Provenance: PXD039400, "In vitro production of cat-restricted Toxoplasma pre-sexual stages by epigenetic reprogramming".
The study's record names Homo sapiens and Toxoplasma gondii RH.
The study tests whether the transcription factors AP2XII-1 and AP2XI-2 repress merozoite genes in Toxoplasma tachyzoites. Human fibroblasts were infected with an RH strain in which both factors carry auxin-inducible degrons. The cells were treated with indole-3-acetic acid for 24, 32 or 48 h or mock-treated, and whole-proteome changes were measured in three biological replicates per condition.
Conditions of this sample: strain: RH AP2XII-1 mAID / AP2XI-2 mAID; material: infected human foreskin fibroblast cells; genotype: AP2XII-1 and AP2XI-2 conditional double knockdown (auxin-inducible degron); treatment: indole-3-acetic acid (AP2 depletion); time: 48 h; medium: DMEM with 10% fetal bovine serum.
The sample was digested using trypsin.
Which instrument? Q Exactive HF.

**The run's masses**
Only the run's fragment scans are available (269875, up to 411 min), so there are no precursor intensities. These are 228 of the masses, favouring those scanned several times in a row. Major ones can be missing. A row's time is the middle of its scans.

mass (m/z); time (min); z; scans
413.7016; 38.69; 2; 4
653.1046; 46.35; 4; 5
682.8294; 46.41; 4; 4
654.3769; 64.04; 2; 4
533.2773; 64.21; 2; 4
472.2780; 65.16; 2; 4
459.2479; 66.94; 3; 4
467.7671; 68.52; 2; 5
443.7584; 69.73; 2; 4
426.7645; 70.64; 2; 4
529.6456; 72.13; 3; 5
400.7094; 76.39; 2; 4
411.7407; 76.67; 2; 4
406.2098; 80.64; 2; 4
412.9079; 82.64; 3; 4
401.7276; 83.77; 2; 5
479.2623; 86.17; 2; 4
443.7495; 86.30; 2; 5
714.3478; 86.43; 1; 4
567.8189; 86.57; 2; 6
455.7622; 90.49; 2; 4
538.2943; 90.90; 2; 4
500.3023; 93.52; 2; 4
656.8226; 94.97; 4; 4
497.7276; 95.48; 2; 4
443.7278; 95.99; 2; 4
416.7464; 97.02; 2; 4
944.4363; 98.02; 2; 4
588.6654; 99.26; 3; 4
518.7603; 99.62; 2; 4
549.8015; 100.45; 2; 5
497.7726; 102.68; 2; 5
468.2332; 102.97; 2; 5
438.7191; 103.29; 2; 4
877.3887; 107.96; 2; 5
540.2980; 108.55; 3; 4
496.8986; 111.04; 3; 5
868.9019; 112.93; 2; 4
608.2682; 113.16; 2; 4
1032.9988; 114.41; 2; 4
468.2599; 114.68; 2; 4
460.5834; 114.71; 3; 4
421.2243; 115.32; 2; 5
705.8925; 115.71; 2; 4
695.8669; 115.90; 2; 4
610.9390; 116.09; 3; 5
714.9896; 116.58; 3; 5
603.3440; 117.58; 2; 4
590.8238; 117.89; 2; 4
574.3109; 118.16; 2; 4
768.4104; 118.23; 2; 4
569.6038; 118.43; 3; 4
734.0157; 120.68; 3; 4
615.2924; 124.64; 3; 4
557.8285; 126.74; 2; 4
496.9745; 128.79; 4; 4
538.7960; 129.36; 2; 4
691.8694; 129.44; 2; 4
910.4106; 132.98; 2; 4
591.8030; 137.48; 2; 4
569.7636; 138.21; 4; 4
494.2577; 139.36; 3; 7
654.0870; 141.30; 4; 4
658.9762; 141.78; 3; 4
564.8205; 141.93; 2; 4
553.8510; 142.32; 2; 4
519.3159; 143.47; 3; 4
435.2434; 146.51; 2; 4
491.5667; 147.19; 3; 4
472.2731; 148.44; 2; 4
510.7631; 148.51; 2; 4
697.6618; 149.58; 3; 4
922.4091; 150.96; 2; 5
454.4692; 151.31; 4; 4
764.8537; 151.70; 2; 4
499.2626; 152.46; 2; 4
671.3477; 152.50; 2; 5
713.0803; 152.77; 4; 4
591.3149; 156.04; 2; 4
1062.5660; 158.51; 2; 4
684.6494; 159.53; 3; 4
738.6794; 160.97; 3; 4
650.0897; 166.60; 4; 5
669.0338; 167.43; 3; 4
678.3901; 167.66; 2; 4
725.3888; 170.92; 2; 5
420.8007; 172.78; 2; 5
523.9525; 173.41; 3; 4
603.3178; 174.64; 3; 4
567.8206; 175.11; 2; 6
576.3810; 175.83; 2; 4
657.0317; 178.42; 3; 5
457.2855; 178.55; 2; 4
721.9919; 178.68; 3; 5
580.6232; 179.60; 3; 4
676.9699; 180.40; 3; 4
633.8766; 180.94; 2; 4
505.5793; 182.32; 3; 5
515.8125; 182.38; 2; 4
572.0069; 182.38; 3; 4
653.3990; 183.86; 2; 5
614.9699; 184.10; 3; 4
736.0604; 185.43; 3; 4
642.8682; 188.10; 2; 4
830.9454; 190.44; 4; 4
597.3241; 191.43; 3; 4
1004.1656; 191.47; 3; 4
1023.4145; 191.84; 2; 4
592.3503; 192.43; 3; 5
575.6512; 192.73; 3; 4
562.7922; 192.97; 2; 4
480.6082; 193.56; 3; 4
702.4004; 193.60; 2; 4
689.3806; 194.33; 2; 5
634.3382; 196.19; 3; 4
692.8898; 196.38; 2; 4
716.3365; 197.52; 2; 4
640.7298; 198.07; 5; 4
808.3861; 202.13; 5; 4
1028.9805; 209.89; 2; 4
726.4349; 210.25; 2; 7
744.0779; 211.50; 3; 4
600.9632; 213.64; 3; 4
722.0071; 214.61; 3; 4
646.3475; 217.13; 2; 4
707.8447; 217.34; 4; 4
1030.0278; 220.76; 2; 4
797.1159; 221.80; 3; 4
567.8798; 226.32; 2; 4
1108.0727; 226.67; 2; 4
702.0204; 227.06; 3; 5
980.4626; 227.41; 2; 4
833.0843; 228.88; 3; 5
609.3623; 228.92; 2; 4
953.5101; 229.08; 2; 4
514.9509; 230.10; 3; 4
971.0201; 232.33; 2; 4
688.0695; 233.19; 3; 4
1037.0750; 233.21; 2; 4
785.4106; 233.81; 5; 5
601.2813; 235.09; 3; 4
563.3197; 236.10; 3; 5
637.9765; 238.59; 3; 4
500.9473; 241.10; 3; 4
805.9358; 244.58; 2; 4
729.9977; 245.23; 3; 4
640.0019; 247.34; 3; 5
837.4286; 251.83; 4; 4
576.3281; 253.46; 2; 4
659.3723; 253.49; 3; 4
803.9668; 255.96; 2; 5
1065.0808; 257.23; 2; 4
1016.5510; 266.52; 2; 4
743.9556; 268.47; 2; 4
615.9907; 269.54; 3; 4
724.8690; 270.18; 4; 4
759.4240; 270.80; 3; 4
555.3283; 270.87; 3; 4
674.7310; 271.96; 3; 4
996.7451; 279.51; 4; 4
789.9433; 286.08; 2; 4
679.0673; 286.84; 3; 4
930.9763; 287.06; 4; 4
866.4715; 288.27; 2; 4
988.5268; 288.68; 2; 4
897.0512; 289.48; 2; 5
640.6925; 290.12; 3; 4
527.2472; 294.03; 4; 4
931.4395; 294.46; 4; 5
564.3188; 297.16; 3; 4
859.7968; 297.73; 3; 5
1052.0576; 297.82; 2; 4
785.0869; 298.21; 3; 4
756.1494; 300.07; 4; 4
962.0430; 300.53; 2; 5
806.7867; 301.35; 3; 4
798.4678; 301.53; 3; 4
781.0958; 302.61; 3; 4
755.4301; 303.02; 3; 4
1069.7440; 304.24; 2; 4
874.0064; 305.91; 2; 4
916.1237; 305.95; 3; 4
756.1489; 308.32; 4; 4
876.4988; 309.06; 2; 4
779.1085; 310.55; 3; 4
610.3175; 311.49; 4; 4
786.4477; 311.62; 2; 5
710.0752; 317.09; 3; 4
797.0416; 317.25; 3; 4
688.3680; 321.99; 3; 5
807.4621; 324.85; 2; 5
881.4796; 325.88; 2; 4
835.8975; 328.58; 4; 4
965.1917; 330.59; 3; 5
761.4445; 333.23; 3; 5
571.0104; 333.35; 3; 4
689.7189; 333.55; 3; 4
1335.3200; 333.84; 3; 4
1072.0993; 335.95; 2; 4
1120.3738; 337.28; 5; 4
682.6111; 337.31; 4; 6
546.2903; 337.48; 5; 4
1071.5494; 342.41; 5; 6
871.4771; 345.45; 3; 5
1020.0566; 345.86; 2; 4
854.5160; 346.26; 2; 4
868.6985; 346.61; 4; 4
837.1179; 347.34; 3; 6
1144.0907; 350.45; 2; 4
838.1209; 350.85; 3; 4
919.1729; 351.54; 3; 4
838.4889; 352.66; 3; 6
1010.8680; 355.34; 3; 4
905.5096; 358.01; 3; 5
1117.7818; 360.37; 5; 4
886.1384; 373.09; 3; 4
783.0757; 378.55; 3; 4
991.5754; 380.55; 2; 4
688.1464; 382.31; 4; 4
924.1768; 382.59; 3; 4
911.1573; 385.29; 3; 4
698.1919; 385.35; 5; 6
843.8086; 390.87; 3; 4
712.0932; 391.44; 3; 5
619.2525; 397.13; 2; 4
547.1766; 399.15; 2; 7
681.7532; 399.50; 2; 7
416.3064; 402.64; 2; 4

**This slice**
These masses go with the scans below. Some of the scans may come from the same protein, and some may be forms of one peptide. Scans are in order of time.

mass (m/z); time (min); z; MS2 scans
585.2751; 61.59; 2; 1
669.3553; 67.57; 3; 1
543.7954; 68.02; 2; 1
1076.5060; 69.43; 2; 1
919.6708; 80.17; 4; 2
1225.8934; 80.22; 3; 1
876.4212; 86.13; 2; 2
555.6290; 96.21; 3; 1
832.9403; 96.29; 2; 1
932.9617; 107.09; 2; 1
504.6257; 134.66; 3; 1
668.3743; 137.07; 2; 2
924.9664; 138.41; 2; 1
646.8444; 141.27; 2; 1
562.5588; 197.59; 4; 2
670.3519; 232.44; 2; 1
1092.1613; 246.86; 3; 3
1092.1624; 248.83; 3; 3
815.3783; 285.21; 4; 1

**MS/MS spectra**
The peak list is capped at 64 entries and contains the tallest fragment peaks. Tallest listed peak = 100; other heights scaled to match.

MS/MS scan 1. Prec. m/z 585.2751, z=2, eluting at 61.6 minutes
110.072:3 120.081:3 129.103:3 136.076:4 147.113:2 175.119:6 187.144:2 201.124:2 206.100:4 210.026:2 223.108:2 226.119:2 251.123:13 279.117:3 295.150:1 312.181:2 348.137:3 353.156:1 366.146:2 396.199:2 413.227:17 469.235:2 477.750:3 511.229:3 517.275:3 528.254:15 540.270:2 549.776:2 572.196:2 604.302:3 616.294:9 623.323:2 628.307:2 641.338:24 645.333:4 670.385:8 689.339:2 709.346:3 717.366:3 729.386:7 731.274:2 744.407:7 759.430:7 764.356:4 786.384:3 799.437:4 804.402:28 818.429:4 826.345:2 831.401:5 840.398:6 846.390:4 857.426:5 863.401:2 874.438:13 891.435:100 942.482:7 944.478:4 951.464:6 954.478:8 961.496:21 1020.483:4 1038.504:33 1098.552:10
Marked peaks: y1 +R 175.119; y2 +H 312.181; y3 +T 413.227; y4 +D 528.254; y5 +I 641.338; y6 +Y 804.402; y7 +S 891.435; y8 +F 1038.504; b2 +MF 279.117; b3 +S 366.146; y2-NH3 295.150; y3-NH3 396.199; y4-NH3 511.229; y5-H2O 623.323; y6-H2O 786.384; y8-H2O 1020.483; b3-H2O 348.137; a2 251.123; immonium H 110.072; immonium F 120.081; immonium Y 136.076
Shortlist:
1. MFSYIDTHR (very high, 99%)

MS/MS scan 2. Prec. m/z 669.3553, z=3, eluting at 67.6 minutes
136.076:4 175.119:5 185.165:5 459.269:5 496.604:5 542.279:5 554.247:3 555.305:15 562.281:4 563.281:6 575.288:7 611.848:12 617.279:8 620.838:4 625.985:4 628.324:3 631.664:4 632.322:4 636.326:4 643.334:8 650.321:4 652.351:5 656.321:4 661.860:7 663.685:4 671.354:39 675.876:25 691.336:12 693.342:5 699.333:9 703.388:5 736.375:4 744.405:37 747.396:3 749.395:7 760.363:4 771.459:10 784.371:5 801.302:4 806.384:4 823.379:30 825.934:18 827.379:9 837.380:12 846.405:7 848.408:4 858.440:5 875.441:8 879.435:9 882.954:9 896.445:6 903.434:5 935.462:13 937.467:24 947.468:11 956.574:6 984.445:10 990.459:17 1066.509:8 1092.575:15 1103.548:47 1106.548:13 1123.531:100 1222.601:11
Marked peaks: y1 +R 175.119; y5 643.334; y9 2+ 555.305; y10 2+ +I 611.848; y11 2+ +Q 675.876; y12 2+ +H 744.405; y13 2+ +Y 825.934; y14 2+ +N 882.954; y16 3+ +GA 631.664; b6 656.321; b7 +Q 784.371; y7-NH3 896.445; y9-NH3 1092.575; a6 628.324; precursor-NH3 3+ 663.685; immonium Y 136.076
Shortlist:
1. LGANYHQIPVNRPWNAR (very high, 99%)

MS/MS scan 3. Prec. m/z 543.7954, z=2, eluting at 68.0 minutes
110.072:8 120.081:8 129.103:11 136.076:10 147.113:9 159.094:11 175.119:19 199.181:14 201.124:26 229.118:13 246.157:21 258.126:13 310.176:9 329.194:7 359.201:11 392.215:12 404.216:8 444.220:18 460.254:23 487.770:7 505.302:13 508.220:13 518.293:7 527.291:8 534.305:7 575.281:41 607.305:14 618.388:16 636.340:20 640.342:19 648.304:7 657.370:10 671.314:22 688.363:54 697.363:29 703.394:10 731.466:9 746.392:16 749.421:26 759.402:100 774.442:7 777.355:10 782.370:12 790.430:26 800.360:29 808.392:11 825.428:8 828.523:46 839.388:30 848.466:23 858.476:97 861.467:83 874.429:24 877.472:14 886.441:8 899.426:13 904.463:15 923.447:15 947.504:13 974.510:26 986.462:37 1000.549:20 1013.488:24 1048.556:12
Marked peaks: y1 +R 175.119; y2 +A 246.157; y4 +VD 460.254; y5 +D 575.281; y6 +L 688.363; y7 +A 759.402; y8 +V 858.476; b2 +EV 229.118; b3-H2O 310.176; a2 201.124
Shortlist:
1. EVVALDVDAR (very high, 99%)
Likely interfering peptide: QEPLLIGSTK, 2+, precursor 543.32. Ions: y1 147.113; y4 392.215; y5 505.302; y6 618.388; y7 731.466; y8 828.523

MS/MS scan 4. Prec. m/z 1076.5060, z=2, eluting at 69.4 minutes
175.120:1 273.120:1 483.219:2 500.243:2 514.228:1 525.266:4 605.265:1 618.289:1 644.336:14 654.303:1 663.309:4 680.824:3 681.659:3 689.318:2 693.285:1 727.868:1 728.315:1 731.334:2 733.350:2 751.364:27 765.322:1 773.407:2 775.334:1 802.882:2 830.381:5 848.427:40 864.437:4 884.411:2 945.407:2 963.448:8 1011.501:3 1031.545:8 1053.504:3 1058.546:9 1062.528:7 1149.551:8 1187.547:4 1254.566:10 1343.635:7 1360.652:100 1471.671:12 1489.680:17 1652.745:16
Marked peaks: y1 +R 175.120; y5 644.336; y7 +GF 848.427; y8 +D 963.448; y9 +V 1062.528; y10 +S 1149.551; y12 +PN 1360.652; y12 2+ 680.824; y13 +E 1489.680; y14 +Y 1652.745; b3 +GSQ 273.120; b5 +LN 500.243; b6 +Y 663.309; y6-H2O 773.407; y12-NH3 1343.635; y13-H2O 1471.671; b5-NH3 483.219; b7-NH3 775.334
Shortlist:
1. GSQLNYEPNSVDGFPKEDR (very high, 99%)

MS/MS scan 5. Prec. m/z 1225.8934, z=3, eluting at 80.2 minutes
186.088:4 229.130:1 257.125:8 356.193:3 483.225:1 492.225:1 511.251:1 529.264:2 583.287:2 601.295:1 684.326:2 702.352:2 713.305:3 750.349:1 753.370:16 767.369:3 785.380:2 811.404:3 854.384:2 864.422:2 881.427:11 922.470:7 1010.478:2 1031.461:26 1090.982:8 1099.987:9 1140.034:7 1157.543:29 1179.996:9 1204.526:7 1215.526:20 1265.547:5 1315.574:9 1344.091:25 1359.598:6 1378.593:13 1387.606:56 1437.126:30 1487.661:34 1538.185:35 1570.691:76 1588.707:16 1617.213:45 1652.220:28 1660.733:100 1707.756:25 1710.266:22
Marked peaks: y6 753.370; y7 +Q 881.427; y8 +E 1010.478; y9 +F 1157.543; y11 +SD 1359.598; y13 +PN 1570.691; y14 +H 1707.756; y14 2+ 854.384; y17 2+ +PQE 1031.461; y18 2+ +H 1099.987; y19 2+ +C[+57.0215] 1179.996; y20 2+ +A 1215.526; y22 2+ +TV 1315.574; y23 2+ +G 1344.091; y24 2+ +S 1387.606; y25 2+ +V 1437.126; y26 2+ +T 1487.661; y27 2+ +T 1538.185; y28 2+ +T 1588.707; y29 2+ +G 1617.213; y30 2+ +S 1660.733; y31 2+ +V 1710.266; b2 +NA 186.088; b3 +A 257.125; b4 +V 356.193; b7 +SGT 601.295; b8 +T 702.352; y18-H2O 2+ 1090.982; y24-H2O 2+ 1378.593; y30-NH3 2+ 1652.220; b6-NH3 483.225; b7-H2O 583.287; b8-H2O 684.326; b9-H2O 785.380; a3 229.130; int. HPQE 492.225
Shortlist:
1. NAAVSGTTTVSGTVAC[+57.0215]HPQEHPNSDFEQPGNFYR (very high, 99%)

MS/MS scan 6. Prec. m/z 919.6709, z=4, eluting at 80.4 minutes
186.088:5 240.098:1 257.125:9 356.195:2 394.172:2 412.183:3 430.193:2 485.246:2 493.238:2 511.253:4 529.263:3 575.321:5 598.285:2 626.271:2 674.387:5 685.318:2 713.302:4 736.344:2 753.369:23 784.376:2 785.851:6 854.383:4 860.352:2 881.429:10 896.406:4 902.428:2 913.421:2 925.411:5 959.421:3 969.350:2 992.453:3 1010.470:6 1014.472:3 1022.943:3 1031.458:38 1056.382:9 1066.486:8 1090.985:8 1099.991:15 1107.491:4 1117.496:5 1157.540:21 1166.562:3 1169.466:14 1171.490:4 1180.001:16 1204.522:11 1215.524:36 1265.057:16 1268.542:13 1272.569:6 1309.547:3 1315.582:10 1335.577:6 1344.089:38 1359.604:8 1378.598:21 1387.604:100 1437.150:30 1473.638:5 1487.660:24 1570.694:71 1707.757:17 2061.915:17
Same neutral mass as scan 5, in a different charge state and at about the same time. The peaks in common include scan 5's y18 2+, y19 2+, y20 2+, y22 2+, y23 2+, y24 2+, y25 2+ and y26 2+.
Marked peaks: y3 +FYR 485.246; y6 +PGN 753.369; y7 +Q 881.429; y8 +E 1010.470; y9 +F 1157.540; y10 +D 1272.569; y11 +S 1359.604; y12 +N 1473.638; y13 +P 1570.694; y13 2+ 785.851; y14 +H 1707.757; y14 2+ 854.383; y17 +PQE 2061.915; y17 2+ 1031.458; y18 2+ +H 1099.991; y19 2+ +C[+57.0215] 1180.001; y20 2+ +A 1215.524; y21 2+ +V 1265.057; y22 2+ +T 1315.582; y23 2+ +G 1344.089; y23 3+ 896.406; y24 2+ +S 1387.604; y24 3+ 925.411; y25 2+ +V 1437.150; y26 2+ +T 1487.660; y30 3+ 1107.491; b2 +NA 186.088; b3 +A 257.125; b4 +V 356.195; y6-NH3 736.344; y8-H2O 992.453; y17-NH3 2+ 1022.943; y18-H2O 2+ 1090.985; y19-NH3 2+ 1171.490; y23-NH3 2+ 1335.577; y24-H2O 2+ 1378.598; b3-NH3 240.098; b8-NH3 685.318; int. EQPG 412.183
Shortlist:
1. NAAVSGTTTVSGTVAC[+57.0215]HPQEHPNSDFEQPGNFYR (very high, 99%)

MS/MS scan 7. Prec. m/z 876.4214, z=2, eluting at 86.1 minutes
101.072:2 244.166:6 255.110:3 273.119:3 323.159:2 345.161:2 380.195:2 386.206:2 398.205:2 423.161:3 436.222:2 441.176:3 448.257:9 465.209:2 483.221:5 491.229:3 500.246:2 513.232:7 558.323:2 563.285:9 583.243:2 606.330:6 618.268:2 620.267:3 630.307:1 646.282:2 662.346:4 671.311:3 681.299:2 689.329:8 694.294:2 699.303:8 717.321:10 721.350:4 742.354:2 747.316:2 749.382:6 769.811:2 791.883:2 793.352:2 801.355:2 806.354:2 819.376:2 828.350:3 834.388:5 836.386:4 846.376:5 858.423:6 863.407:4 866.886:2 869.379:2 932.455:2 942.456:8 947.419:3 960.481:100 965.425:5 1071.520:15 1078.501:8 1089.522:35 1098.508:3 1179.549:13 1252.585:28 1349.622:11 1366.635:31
Against scan 4, the neutral mass is about 400.17 Da lighter. The peaks in common include that scan's b3 and b5. Moved by the same mass: that scan's y5 to 244.166 (y2 here), y7 to 448.257 (y4 here), y8 to 563.285 (y5 here), y9 to 662.346 (y6 here), y10 to 749.382 (y7 here).
Marked peaks: y2 +PK 244.166; y4 +GF 448.257; y5 +D 563.285; y6 +V 662.346; y7 +S 749.382; y9 +PN 960.481; y10 +E 1089.522; y11 +Y 1252.585; y12 +N 1366.635; b3 +GSQ 273.119; b4 +L 386.206; b5 +N 500.246; y10-H2O 1071.520; b3-H2O 255.110; b5-NH3 483.221; b6-NH3 646.282; int. PNSV 398.205; int. PNSVD 513.232; immonium Q 101.072
Shortlist:
1. GSQLNYEPNSVDGFPK (very high, 99%)

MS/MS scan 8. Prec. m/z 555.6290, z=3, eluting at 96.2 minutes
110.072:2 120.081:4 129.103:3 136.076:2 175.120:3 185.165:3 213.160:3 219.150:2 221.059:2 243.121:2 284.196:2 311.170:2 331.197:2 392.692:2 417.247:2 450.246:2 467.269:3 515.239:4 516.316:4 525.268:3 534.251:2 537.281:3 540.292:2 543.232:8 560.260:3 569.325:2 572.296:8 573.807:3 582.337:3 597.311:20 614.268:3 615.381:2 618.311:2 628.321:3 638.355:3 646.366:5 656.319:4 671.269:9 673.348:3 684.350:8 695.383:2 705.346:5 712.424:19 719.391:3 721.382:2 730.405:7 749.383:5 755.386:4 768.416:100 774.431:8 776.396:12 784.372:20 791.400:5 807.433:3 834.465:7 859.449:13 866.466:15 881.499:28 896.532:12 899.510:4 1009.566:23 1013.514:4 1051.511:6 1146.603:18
Relative to scan 2, this peptide measures about 341.18 Da lighter. The peaks in common include scan 2's b6 and b7. Moved by the same mass, divided by the ion's charge: that scan's y12 2+ to 573.807 (y9 2+ here).
Marked peaks: y4 572.296; y6 +PV 768.416; y7 +I 881.499; y8 +Q 1009.566; y9 +H 1146.603; y9 2+ 573.807; y13 2+ 776.396; b6 656.319; b7 +Q 784.372; b7 2+ 392.692; b12-H2O 2+ 673.348; a6 628.321; int. PVN 311.170; int. NYHQ 543.232; immonium H 110.072; immonium Y 136.076
Shortlist:
1. LGANYHQIPVNRPW (high, 90%)

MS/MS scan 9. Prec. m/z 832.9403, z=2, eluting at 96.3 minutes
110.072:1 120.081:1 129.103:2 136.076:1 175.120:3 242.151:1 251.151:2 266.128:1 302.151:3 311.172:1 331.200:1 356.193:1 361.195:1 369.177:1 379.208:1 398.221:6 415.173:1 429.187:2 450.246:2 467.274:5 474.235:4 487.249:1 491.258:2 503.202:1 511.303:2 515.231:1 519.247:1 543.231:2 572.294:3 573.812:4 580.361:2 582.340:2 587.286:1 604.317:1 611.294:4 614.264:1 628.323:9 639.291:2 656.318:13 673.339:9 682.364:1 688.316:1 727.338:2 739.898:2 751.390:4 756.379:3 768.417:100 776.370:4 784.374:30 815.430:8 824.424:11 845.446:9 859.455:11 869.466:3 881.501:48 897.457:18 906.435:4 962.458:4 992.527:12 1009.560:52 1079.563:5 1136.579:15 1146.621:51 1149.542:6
The same neutral mass as scan 8, in a different charge state and at about the same time. The peaks in common include that scan's b6, b7, y4, y6, y7, y8, y9 and y9 2+.
Marked peaks: y2 +PW 302.151; y4 +NR 572.294; y6 +PV 768.417; y7 +I 881.501; y8 +Q 1009.560; y9 +H 1146.621; y9 2+ 573.812; b3 +LGA 242.151; b4 +N 356.193; b6 +YH 656.318; b7 +Q 784.374; b8 +I 897.457; b11 2+ +PVN 604.317; b12 2+ +R 682.364; y6-NH3 751.390; y8-NH3 992.527; b6-NH3 639.291; a6 628.323; a7 756.379; a8 869.466; precursor-NH3 2+ 824.424; int. HQ 266.128; int. PVN 311.172; int. HQI 379.208; int. NYH 415.173; int. YHQ 429.187; int. PVNR 467.274; int. NYHQ 543.231; immonium H 110.072; immonium Y 136.076
Shortlist:
1. LGANYHQIPVNRPW (very high, 99%)

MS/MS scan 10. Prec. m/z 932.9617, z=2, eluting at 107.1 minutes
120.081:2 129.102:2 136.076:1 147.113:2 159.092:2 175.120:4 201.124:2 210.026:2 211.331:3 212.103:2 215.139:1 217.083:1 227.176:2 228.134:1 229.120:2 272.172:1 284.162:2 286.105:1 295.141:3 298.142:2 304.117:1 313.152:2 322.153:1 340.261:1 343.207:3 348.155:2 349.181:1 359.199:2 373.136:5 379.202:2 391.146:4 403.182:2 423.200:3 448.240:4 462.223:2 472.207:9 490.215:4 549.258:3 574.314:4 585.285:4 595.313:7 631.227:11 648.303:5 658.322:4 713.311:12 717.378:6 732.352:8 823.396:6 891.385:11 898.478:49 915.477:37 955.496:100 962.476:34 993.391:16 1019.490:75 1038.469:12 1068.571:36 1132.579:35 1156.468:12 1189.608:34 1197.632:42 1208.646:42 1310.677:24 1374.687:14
Marked peaks: y1 +R 175.120; y2 +M[+15.9949] 322.153; y3 +T 423.200; y9 962.476; y10 +G 1019.490; y11 +I 1132.579; y13 +LE 1374.687; b4 391.146; b5 +V 490.215; b7 +LE 732.352; y9-CH4SO 898.478; y10-CH4SO 955.496; b4-H2O 373.136; b5-H2O 472.207; b6-H2O 585.285; a5 462.223; int. GPG 212.103; int. GPGT 313.152; int. SDTV 403.182
Shortlist:
1. SSDTVLEIGPGTGNLTM[+15.9949]R at M+1 (high, 90%)

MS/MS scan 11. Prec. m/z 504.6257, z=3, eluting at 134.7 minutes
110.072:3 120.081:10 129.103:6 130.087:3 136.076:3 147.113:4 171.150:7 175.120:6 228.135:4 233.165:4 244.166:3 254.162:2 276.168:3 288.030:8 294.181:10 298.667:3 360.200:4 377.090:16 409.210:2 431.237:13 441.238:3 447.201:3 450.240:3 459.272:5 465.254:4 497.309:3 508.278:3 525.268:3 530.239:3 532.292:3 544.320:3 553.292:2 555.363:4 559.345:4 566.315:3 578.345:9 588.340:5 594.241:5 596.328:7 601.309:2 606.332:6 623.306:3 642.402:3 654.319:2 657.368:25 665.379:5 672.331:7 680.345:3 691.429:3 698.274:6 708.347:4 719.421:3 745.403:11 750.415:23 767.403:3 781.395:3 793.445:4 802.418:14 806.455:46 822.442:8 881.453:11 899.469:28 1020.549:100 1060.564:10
Marked peaks: y1 +K 147.113; y2 +F 294.181; y3 +D 409.210; y4 +V 508.278; y5 +D 623.306; y9 1060.564; y11 2+ +PR 657.368; y1-H2O 129.103; y1-NH3 130.087; a2 171.150; immonium F 120.081
Shortlist:
1. VVPRPNLIDVDFK (high, 90%)

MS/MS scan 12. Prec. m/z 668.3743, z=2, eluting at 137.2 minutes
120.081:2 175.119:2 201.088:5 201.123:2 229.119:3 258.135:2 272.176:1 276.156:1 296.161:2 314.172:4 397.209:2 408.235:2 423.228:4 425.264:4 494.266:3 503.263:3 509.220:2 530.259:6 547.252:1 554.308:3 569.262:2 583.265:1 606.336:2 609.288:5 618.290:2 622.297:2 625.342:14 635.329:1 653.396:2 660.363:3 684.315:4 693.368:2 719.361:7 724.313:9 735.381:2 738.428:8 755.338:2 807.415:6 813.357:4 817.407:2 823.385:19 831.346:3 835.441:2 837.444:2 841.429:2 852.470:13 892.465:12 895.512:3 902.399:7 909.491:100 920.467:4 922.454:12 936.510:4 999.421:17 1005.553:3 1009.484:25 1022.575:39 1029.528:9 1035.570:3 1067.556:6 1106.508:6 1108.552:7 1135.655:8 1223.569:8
Marked peaks: y1 +R 175.119; y3 +HL 425.264; y4 +E 554.308; y5 +A 625.342; y6 +I 738.428; y7 +N 852.470; y8 +G 909.491; y9 +I 1022.575; y10 +L 1135.655; b2 +EA 201.088; b3 +L 314.172; y3-NH3 408.235; y7-NH3 835.441; y8-NH3 892.465; y9-NH3 1005.553; b3-H2O 296.161
Shortlist:
1. EALIGNIAEHLR (very high, 99%)

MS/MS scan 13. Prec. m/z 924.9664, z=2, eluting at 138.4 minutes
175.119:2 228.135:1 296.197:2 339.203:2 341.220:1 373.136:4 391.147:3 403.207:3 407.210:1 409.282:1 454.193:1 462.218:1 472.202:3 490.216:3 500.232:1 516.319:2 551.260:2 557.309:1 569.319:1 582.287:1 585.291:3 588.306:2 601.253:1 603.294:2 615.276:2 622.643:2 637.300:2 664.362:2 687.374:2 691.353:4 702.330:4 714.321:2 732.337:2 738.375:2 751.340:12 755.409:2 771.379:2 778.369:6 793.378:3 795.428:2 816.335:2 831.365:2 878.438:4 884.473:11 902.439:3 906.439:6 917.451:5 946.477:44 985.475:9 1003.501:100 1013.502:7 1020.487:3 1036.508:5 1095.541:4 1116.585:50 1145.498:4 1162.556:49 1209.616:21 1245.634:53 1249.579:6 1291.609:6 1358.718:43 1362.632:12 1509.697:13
Marked peaks: y1 +R 175.119; y3 +TM 407.210; y6 +GNL 691.353; y9 +PGT 946.477; y10 +G 1003.501; y11 +I 1116.585; y12 +E 1245.634; y13 +L 1358.718; b4 391.147; b5 +V 490.216; b6 +L 603.294; b7 +E 732.337; b9 +IG 902.439; y10-H2O 985.475; b4-H2O 373.136; b5-H2O 472.202; b6-H2O 585.291; b7-H2O 714.321; a5 462.218; int. NL 228.135
Shortlist:
1. SSDTVLEIGPGTGNLTMR at M+1 (very high, 99%)

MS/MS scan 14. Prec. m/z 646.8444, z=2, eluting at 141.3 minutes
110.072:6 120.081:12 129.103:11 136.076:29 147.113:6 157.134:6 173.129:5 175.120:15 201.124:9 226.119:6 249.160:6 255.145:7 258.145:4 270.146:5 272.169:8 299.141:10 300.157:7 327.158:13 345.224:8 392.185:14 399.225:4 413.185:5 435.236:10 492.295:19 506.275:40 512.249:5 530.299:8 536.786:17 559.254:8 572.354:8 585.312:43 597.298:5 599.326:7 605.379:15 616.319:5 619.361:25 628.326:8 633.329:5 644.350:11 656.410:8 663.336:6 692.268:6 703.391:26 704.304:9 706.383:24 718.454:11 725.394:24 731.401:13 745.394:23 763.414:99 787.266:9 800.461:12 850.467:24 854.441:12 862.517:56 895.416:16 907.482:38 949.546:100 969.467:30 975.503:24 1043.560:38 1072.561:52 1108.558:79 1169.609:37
Marked peaks: y1 +R 175.120; y3 +AV 345.224; y5 +NL 572.354; y6 +M 703.391; y7 +F 850.467; y8 +G 907.482; y10 +SN 1108.558; b7-NH3 704.304; a2 157.134; immonium F 120.081
Shortlist:
1. AISNGFMNLAVR (very high, 99%)
Likely interfering peptide: YGYGGC[+57.0215]EYNLGSLAYPR, 3+, precursor 647.30. Ions: y2 272.169; y3 435.236; y4 506.275; y5 619.361; y7 763.414

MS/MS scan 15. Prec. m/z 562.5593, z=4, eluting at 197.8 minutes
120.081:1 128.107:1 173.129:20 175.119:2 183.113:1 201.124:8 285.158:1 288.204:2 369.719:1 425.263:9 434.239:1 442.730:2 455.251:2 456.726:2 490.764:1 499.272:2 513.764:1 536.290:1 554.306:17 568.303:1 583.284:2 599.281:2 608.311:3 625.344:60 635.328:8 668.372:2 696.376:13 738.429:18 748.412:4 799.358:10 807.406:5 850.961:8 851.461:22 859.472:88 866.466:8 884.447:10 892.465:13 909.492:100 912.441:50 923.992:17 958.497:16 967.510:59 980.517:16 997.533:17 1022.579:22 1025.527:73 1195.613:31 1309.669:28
Relative to scan 12, the neutral mass is about 911.47 Da heavier. The peaks in common include that scan's y1, y3, y4, y5, y6, y8 and y9.
Marked peaks: y1 +R 175.119; y2 +L 288.204; y3 +H 425.263; y4 +E 554.306; y5 +A 625.344; y6 +I 738.429; y6 2+ 369.719; y8 +GN 909.492; y8 2+ 455.251; y9 +I 1022.579; y12 2+ +EAL 668.372; y15 2+ +PER 859.472; y16 2+ +E 923.992; y17 2+ +S 967.510; b2 +TV 201.124; b18 2+ 980.517; y4-H2O 536.290; y5-NH3 608.311; y8-NH3 892.465; y15-NH3 2+ 850.961; y17-H2O 2+ 958.497; b2-H2O 183.113; a2 173.129; int. IGN 285.158; int. PEREA 583.284
Shortlist:
1. TVLSEPEREALIGNIAEHLR (very high, 99%)

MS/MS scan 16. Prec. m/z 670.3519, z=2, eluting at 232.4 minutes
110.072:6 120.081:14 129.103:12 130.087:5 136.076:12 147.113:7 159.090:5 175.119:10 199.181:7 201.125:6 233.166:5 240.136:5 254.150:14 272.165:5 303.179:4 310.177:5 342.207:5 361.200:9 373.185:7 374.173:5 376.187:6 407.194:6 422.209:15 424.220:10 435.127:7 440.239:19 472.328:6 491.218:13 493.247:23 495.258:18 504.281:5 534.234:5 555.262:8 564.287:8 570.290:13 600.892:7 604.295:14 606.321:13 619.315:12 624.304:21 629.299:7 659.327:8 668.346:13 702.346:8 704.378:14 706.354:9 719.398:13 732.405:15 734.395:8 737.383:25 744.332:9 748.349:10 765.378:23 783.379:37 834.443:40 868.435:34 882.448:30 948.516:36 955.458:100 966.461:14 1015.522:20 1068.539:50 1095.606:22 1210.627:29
Marked peaks: y1 +K 147.113; y2 +Y 310.177; y3 +N 424.220; y4 +A 495.258; y5 +E 624.304; y6 +L 737.383; y7 +M 868.435; y8 +S 955.458; y9 +L 1068.539; b3 +ASI 272.165; y1-H2O 129.103; y1-NH3 130.087; y3-NH3 407.194; b3-H2O 254.150; int. MLE 374.173; immonium Y 136.076
Shortlist:
1. ASILSMLEANYK (very high, 99%)
Likely interfering peptide: KDFLDIIASGMK, 2+, precursor 669.36. Ions: y4 422.209; y5 493.247; b4 504.281; y8 834.443

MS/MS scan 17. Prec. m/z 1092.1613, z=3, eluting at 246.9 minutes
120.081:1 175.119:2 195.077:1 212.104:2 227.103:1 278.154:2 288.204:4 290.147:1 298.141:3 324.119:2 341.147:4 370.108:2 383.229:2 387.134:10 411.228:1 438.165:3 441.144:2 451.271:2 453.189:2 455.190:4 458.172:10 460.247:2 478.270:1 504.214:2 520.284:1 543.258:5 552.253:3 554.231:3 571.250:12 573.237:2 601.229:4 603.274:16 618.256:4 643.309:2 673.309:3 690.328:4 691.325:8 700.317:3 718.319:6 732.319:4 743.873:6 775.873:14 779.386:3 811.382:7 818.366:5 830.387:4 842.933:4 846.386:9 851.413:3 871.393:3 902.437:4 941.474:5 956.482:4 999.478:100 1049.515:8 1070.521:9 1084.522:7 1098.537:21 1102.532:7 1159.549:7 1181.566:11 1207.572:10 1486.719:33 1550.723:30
Marked peaks: y1 +R 175.119; y2 +D 290.147; y5 +PSE 603.274; y6 +E 732.319; y8 +GI 902.437; y9 +P 999.478; y10 +V 1098.537; y14 1550.723; y14 2+ 775.873; y15 2+ +A 811.382; y20 2+ 1084.522; b2 +NP 212.104; b3 +E 341.147; b4 +N 455.190; b5 +Y 618.256; y14-CH4SO 2+ 743.873; y15-CH4SO 2+ 779.386; b2-NH3 195.077; b3-NH3 324.119; b4-NH3 438.165; b5-NH3 601.229; int. PE 227.103; int. PENY 504.214; int. ENYF 554.231; immonium F 120.081
Shortlist:
1. NPENYFQDVEQAAFAPAHM[+15.9949]VPGIEPSEDR (very high, 99%)

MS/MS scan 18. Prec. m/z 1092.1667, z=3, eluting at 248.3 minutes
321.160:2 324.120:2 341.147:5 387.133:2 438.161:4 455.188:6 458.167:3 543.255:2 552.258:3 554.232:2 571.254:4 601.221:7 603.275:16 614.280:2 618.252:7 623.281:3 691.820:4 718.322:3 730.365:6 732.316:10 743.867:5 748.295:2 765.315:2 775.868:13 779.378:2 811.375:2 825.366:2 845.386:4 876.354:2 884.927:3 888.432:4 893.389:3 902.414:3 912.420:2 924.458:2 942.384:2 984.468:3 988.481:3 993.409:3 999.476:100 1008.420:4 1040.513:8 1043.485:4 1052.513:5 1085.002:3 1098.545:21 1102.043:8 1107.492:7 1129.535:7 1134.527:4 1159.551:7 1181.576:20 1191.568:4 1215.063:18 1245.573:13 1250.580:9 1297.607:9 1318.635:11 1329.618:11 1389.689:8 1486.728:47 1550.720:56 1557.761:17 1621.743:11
The same precursor as scan 17. Recurring here: that scan's b5, y5, y6, y9, y10, y14, y14 2+ and y15 2+.
Marked peaks: y5 603.275; y6 +E 732.316; y7 +I 845.386; y8 +G 902.414; y9 +P 999.476; y10 +V 1098.545; y11 +M[+15.9949] 1245.573; y11 2+ 623.281; y12 2+ +H 691.820; y14 +PA 1550.720; y14 2+ 775.868; y15 +A 1621.743; y15 2+ 811.375; y16 2+ +F 884.927; y22 2+ 1191.568; b3 +NPE 341.147; b4 +N 455.188; b5 +Y 618.252; b6 +F 765.315; b7 +Q 893.389; b8 +D 1008.420; b9 +V 1107.492; y11-CH4SO 1181.576; y11-H2O 2+ 614.280; y12-CH4SO 1318.635; y13-H2O 2+ 718.322; y14-CH4SO 1486.728; y14-CH4SO 2+ 743.867; y15-CH4SO 1557.761; y22-CH4SO 2+ 1159.551; b3-NH3 324.120; b4-NH3 438.161; b5-NH3 601.221; b6-NH3 748.295; b7-NH3 876.354; int. PAHM[+15.9949]V 552.258
Shortlist:
1. NPENYFQDVEQAAFAPAHM[+15.9949]VPGIEPSEDR (very high, 99%)

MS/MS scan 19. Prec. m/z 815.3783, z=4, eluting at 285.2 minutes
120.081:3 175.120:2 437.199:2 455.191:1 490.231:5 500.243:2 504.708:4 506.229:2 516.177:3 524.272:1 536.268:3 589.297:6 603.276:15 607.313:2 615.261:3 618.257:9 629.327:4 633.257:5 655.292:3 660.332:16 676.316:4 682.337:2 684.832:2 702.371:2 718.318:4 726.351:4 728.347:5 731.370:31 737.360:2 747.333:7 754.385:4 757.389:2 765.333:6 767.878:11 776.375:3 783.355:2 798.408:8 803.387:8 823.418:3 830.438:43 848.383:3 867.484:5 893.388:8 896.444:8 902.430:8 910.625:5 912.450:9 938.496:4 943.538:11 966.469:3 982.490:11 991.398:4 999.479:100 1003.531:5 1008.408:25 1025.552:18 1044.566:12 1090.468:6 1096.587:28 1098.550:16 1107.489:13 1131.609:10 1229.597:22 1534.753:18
Compared with scan 17, the neutral mass is about 15.98 Da lighter. Recurring here: scan 17's b4, b5, y1, y5, y8, y9 and y10. Shifted by that mass, divided by the ion's charge: that scan's y14 to 1534.753, y14 2+ to 767.878, y15 2+ to 803.387.
Marked peaks: y1 +R 175.120; y4 +SED 506.229; y5 +P 603.276; y8 +GIE 902.430; y9 +P 999.479; y9 2+ 500.243; y10 +V 1098.550; y11 +M 1229.597; y14 +PAH 1534.753; y14 2+ 767.878; y15 2+ +A 803.387; y17 2+ +AF 912.450; b4 455.191; b5 +Y 618.257; b6 +F 765.333; b7 +Q 893.388; b8 +D 1008.408; b9 +V 1107.489; b8-NH3 991.398; b9-NH3 1090.468; int. PAHM 437.199; int. FQDV 490.231; int. PAHMV 536.268; immonium F 120.081
Shortlist:
1. NPENYFQDVEQAAFAPAHMVPGIEPSEDR (very high, 98%)

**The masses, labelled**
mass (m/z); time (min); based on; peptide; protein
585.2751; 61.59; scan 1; MFSYIDTHR; Peroxisomal catalase (Q9XZD5)
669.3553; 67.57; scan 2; LGANYHQIPVNRPWNAR; Peroxisomal catalase (Q9XZD5)
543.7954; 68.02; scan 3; EVVALDVDAR; rRNA adenine N(6)-methyltransferase (B6KH44)
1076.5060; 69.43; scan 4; GSQLNYEPNSVDGFPKEDR; Peroxisomal catalase (Q9XZD5)
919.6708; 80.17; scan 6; NAAVSGTTTVSGTVAC[+57.0215]HPQEHPNSDFEQPGNFYR; Peroxisomal catalase (Q9XZD5)
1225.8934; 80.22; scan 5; NAAVSGTTTVSGTVAC[+57.0215]HPQEHPNSDFEQPGNFYR; Peroxisomal catalase (Q9XZD5)
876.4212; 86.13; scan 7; GSQLNYEPNSVDGFPK; Peroxisomal catalase (Q9XZD5)
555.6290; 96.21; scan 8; LGANYHQIPVNRPW; Peroxisomal catalase (Q9XZD5)
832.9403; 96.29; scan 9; LGANYHQIPVNRPW; Peroxisomal catalase (Q9XZD5)
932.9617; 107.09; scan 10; SSDTVLEIGPGTGNLTM[+15.9949]R at M+1; rRNA adenine N(6)-methyltransferase (B6KH44)
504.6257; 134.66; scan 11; VVPRPNLIDVDFK; rRNA adenine N(6)-methyltransferase (B6KH44)
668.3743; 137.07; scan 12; EALIGNIAEHLR; Peroxisomal catalase (Q9XZD5)
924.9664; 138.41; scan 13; SSDTVLEIGPGTGNLTMR at M+1; rRNA adenine N(6)-methyltransferase (B6KH44)
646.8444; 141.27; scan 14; AISNGFMNLAVR; rRNA adenine N(6)-methyltransferase (B6KH44)
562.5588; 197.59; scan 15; TVLSEPEREALIGNIAEHLR; Peroxisomal catalase (Q9XZD5)
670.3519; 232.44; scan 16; ASILSMLEANYK; rRNA adenine N(6)-methyltransferase (B6KH44)
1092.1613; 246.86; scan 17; NPENYFQDVEQAAFAPAHM[+15.9949]VPGIEPSEDR; Peroxisomal catalase (Q9XZD5)
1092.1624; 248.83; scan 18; NPENYFQDVEQAAFAPAHM[+15.9949]VPGIEPSEDR; Peroxisomal catalase (Q9XZD5)
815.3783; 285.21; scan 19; NPENYFQDVEQAAFAPAHMVPGIEPSEDR; Peroxisomal catalase (Q9XZD5)

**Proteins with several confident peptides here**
- Scans 1, 2, 4, 5, 6, 7, 8, 9, 12, 15, 17, 18 and 19: 9 peptides of Peroxisomal catalase (Q9XZD5, Toxoplasma gondii). These scans cover residues 310-338, 344-352, 355-371 and 389-461 of its 502 residues.
- Scans 3, 10, 11, 13, 14 and 16: 5 peptides of rRNA adenine N(6)-methyltransferase (BN1205_003690, B6KH44, Toxoplasma gondii). These scans cover residues 196-213, 220-229, 238-249, 348-360 and 384-395 of its 494 residues.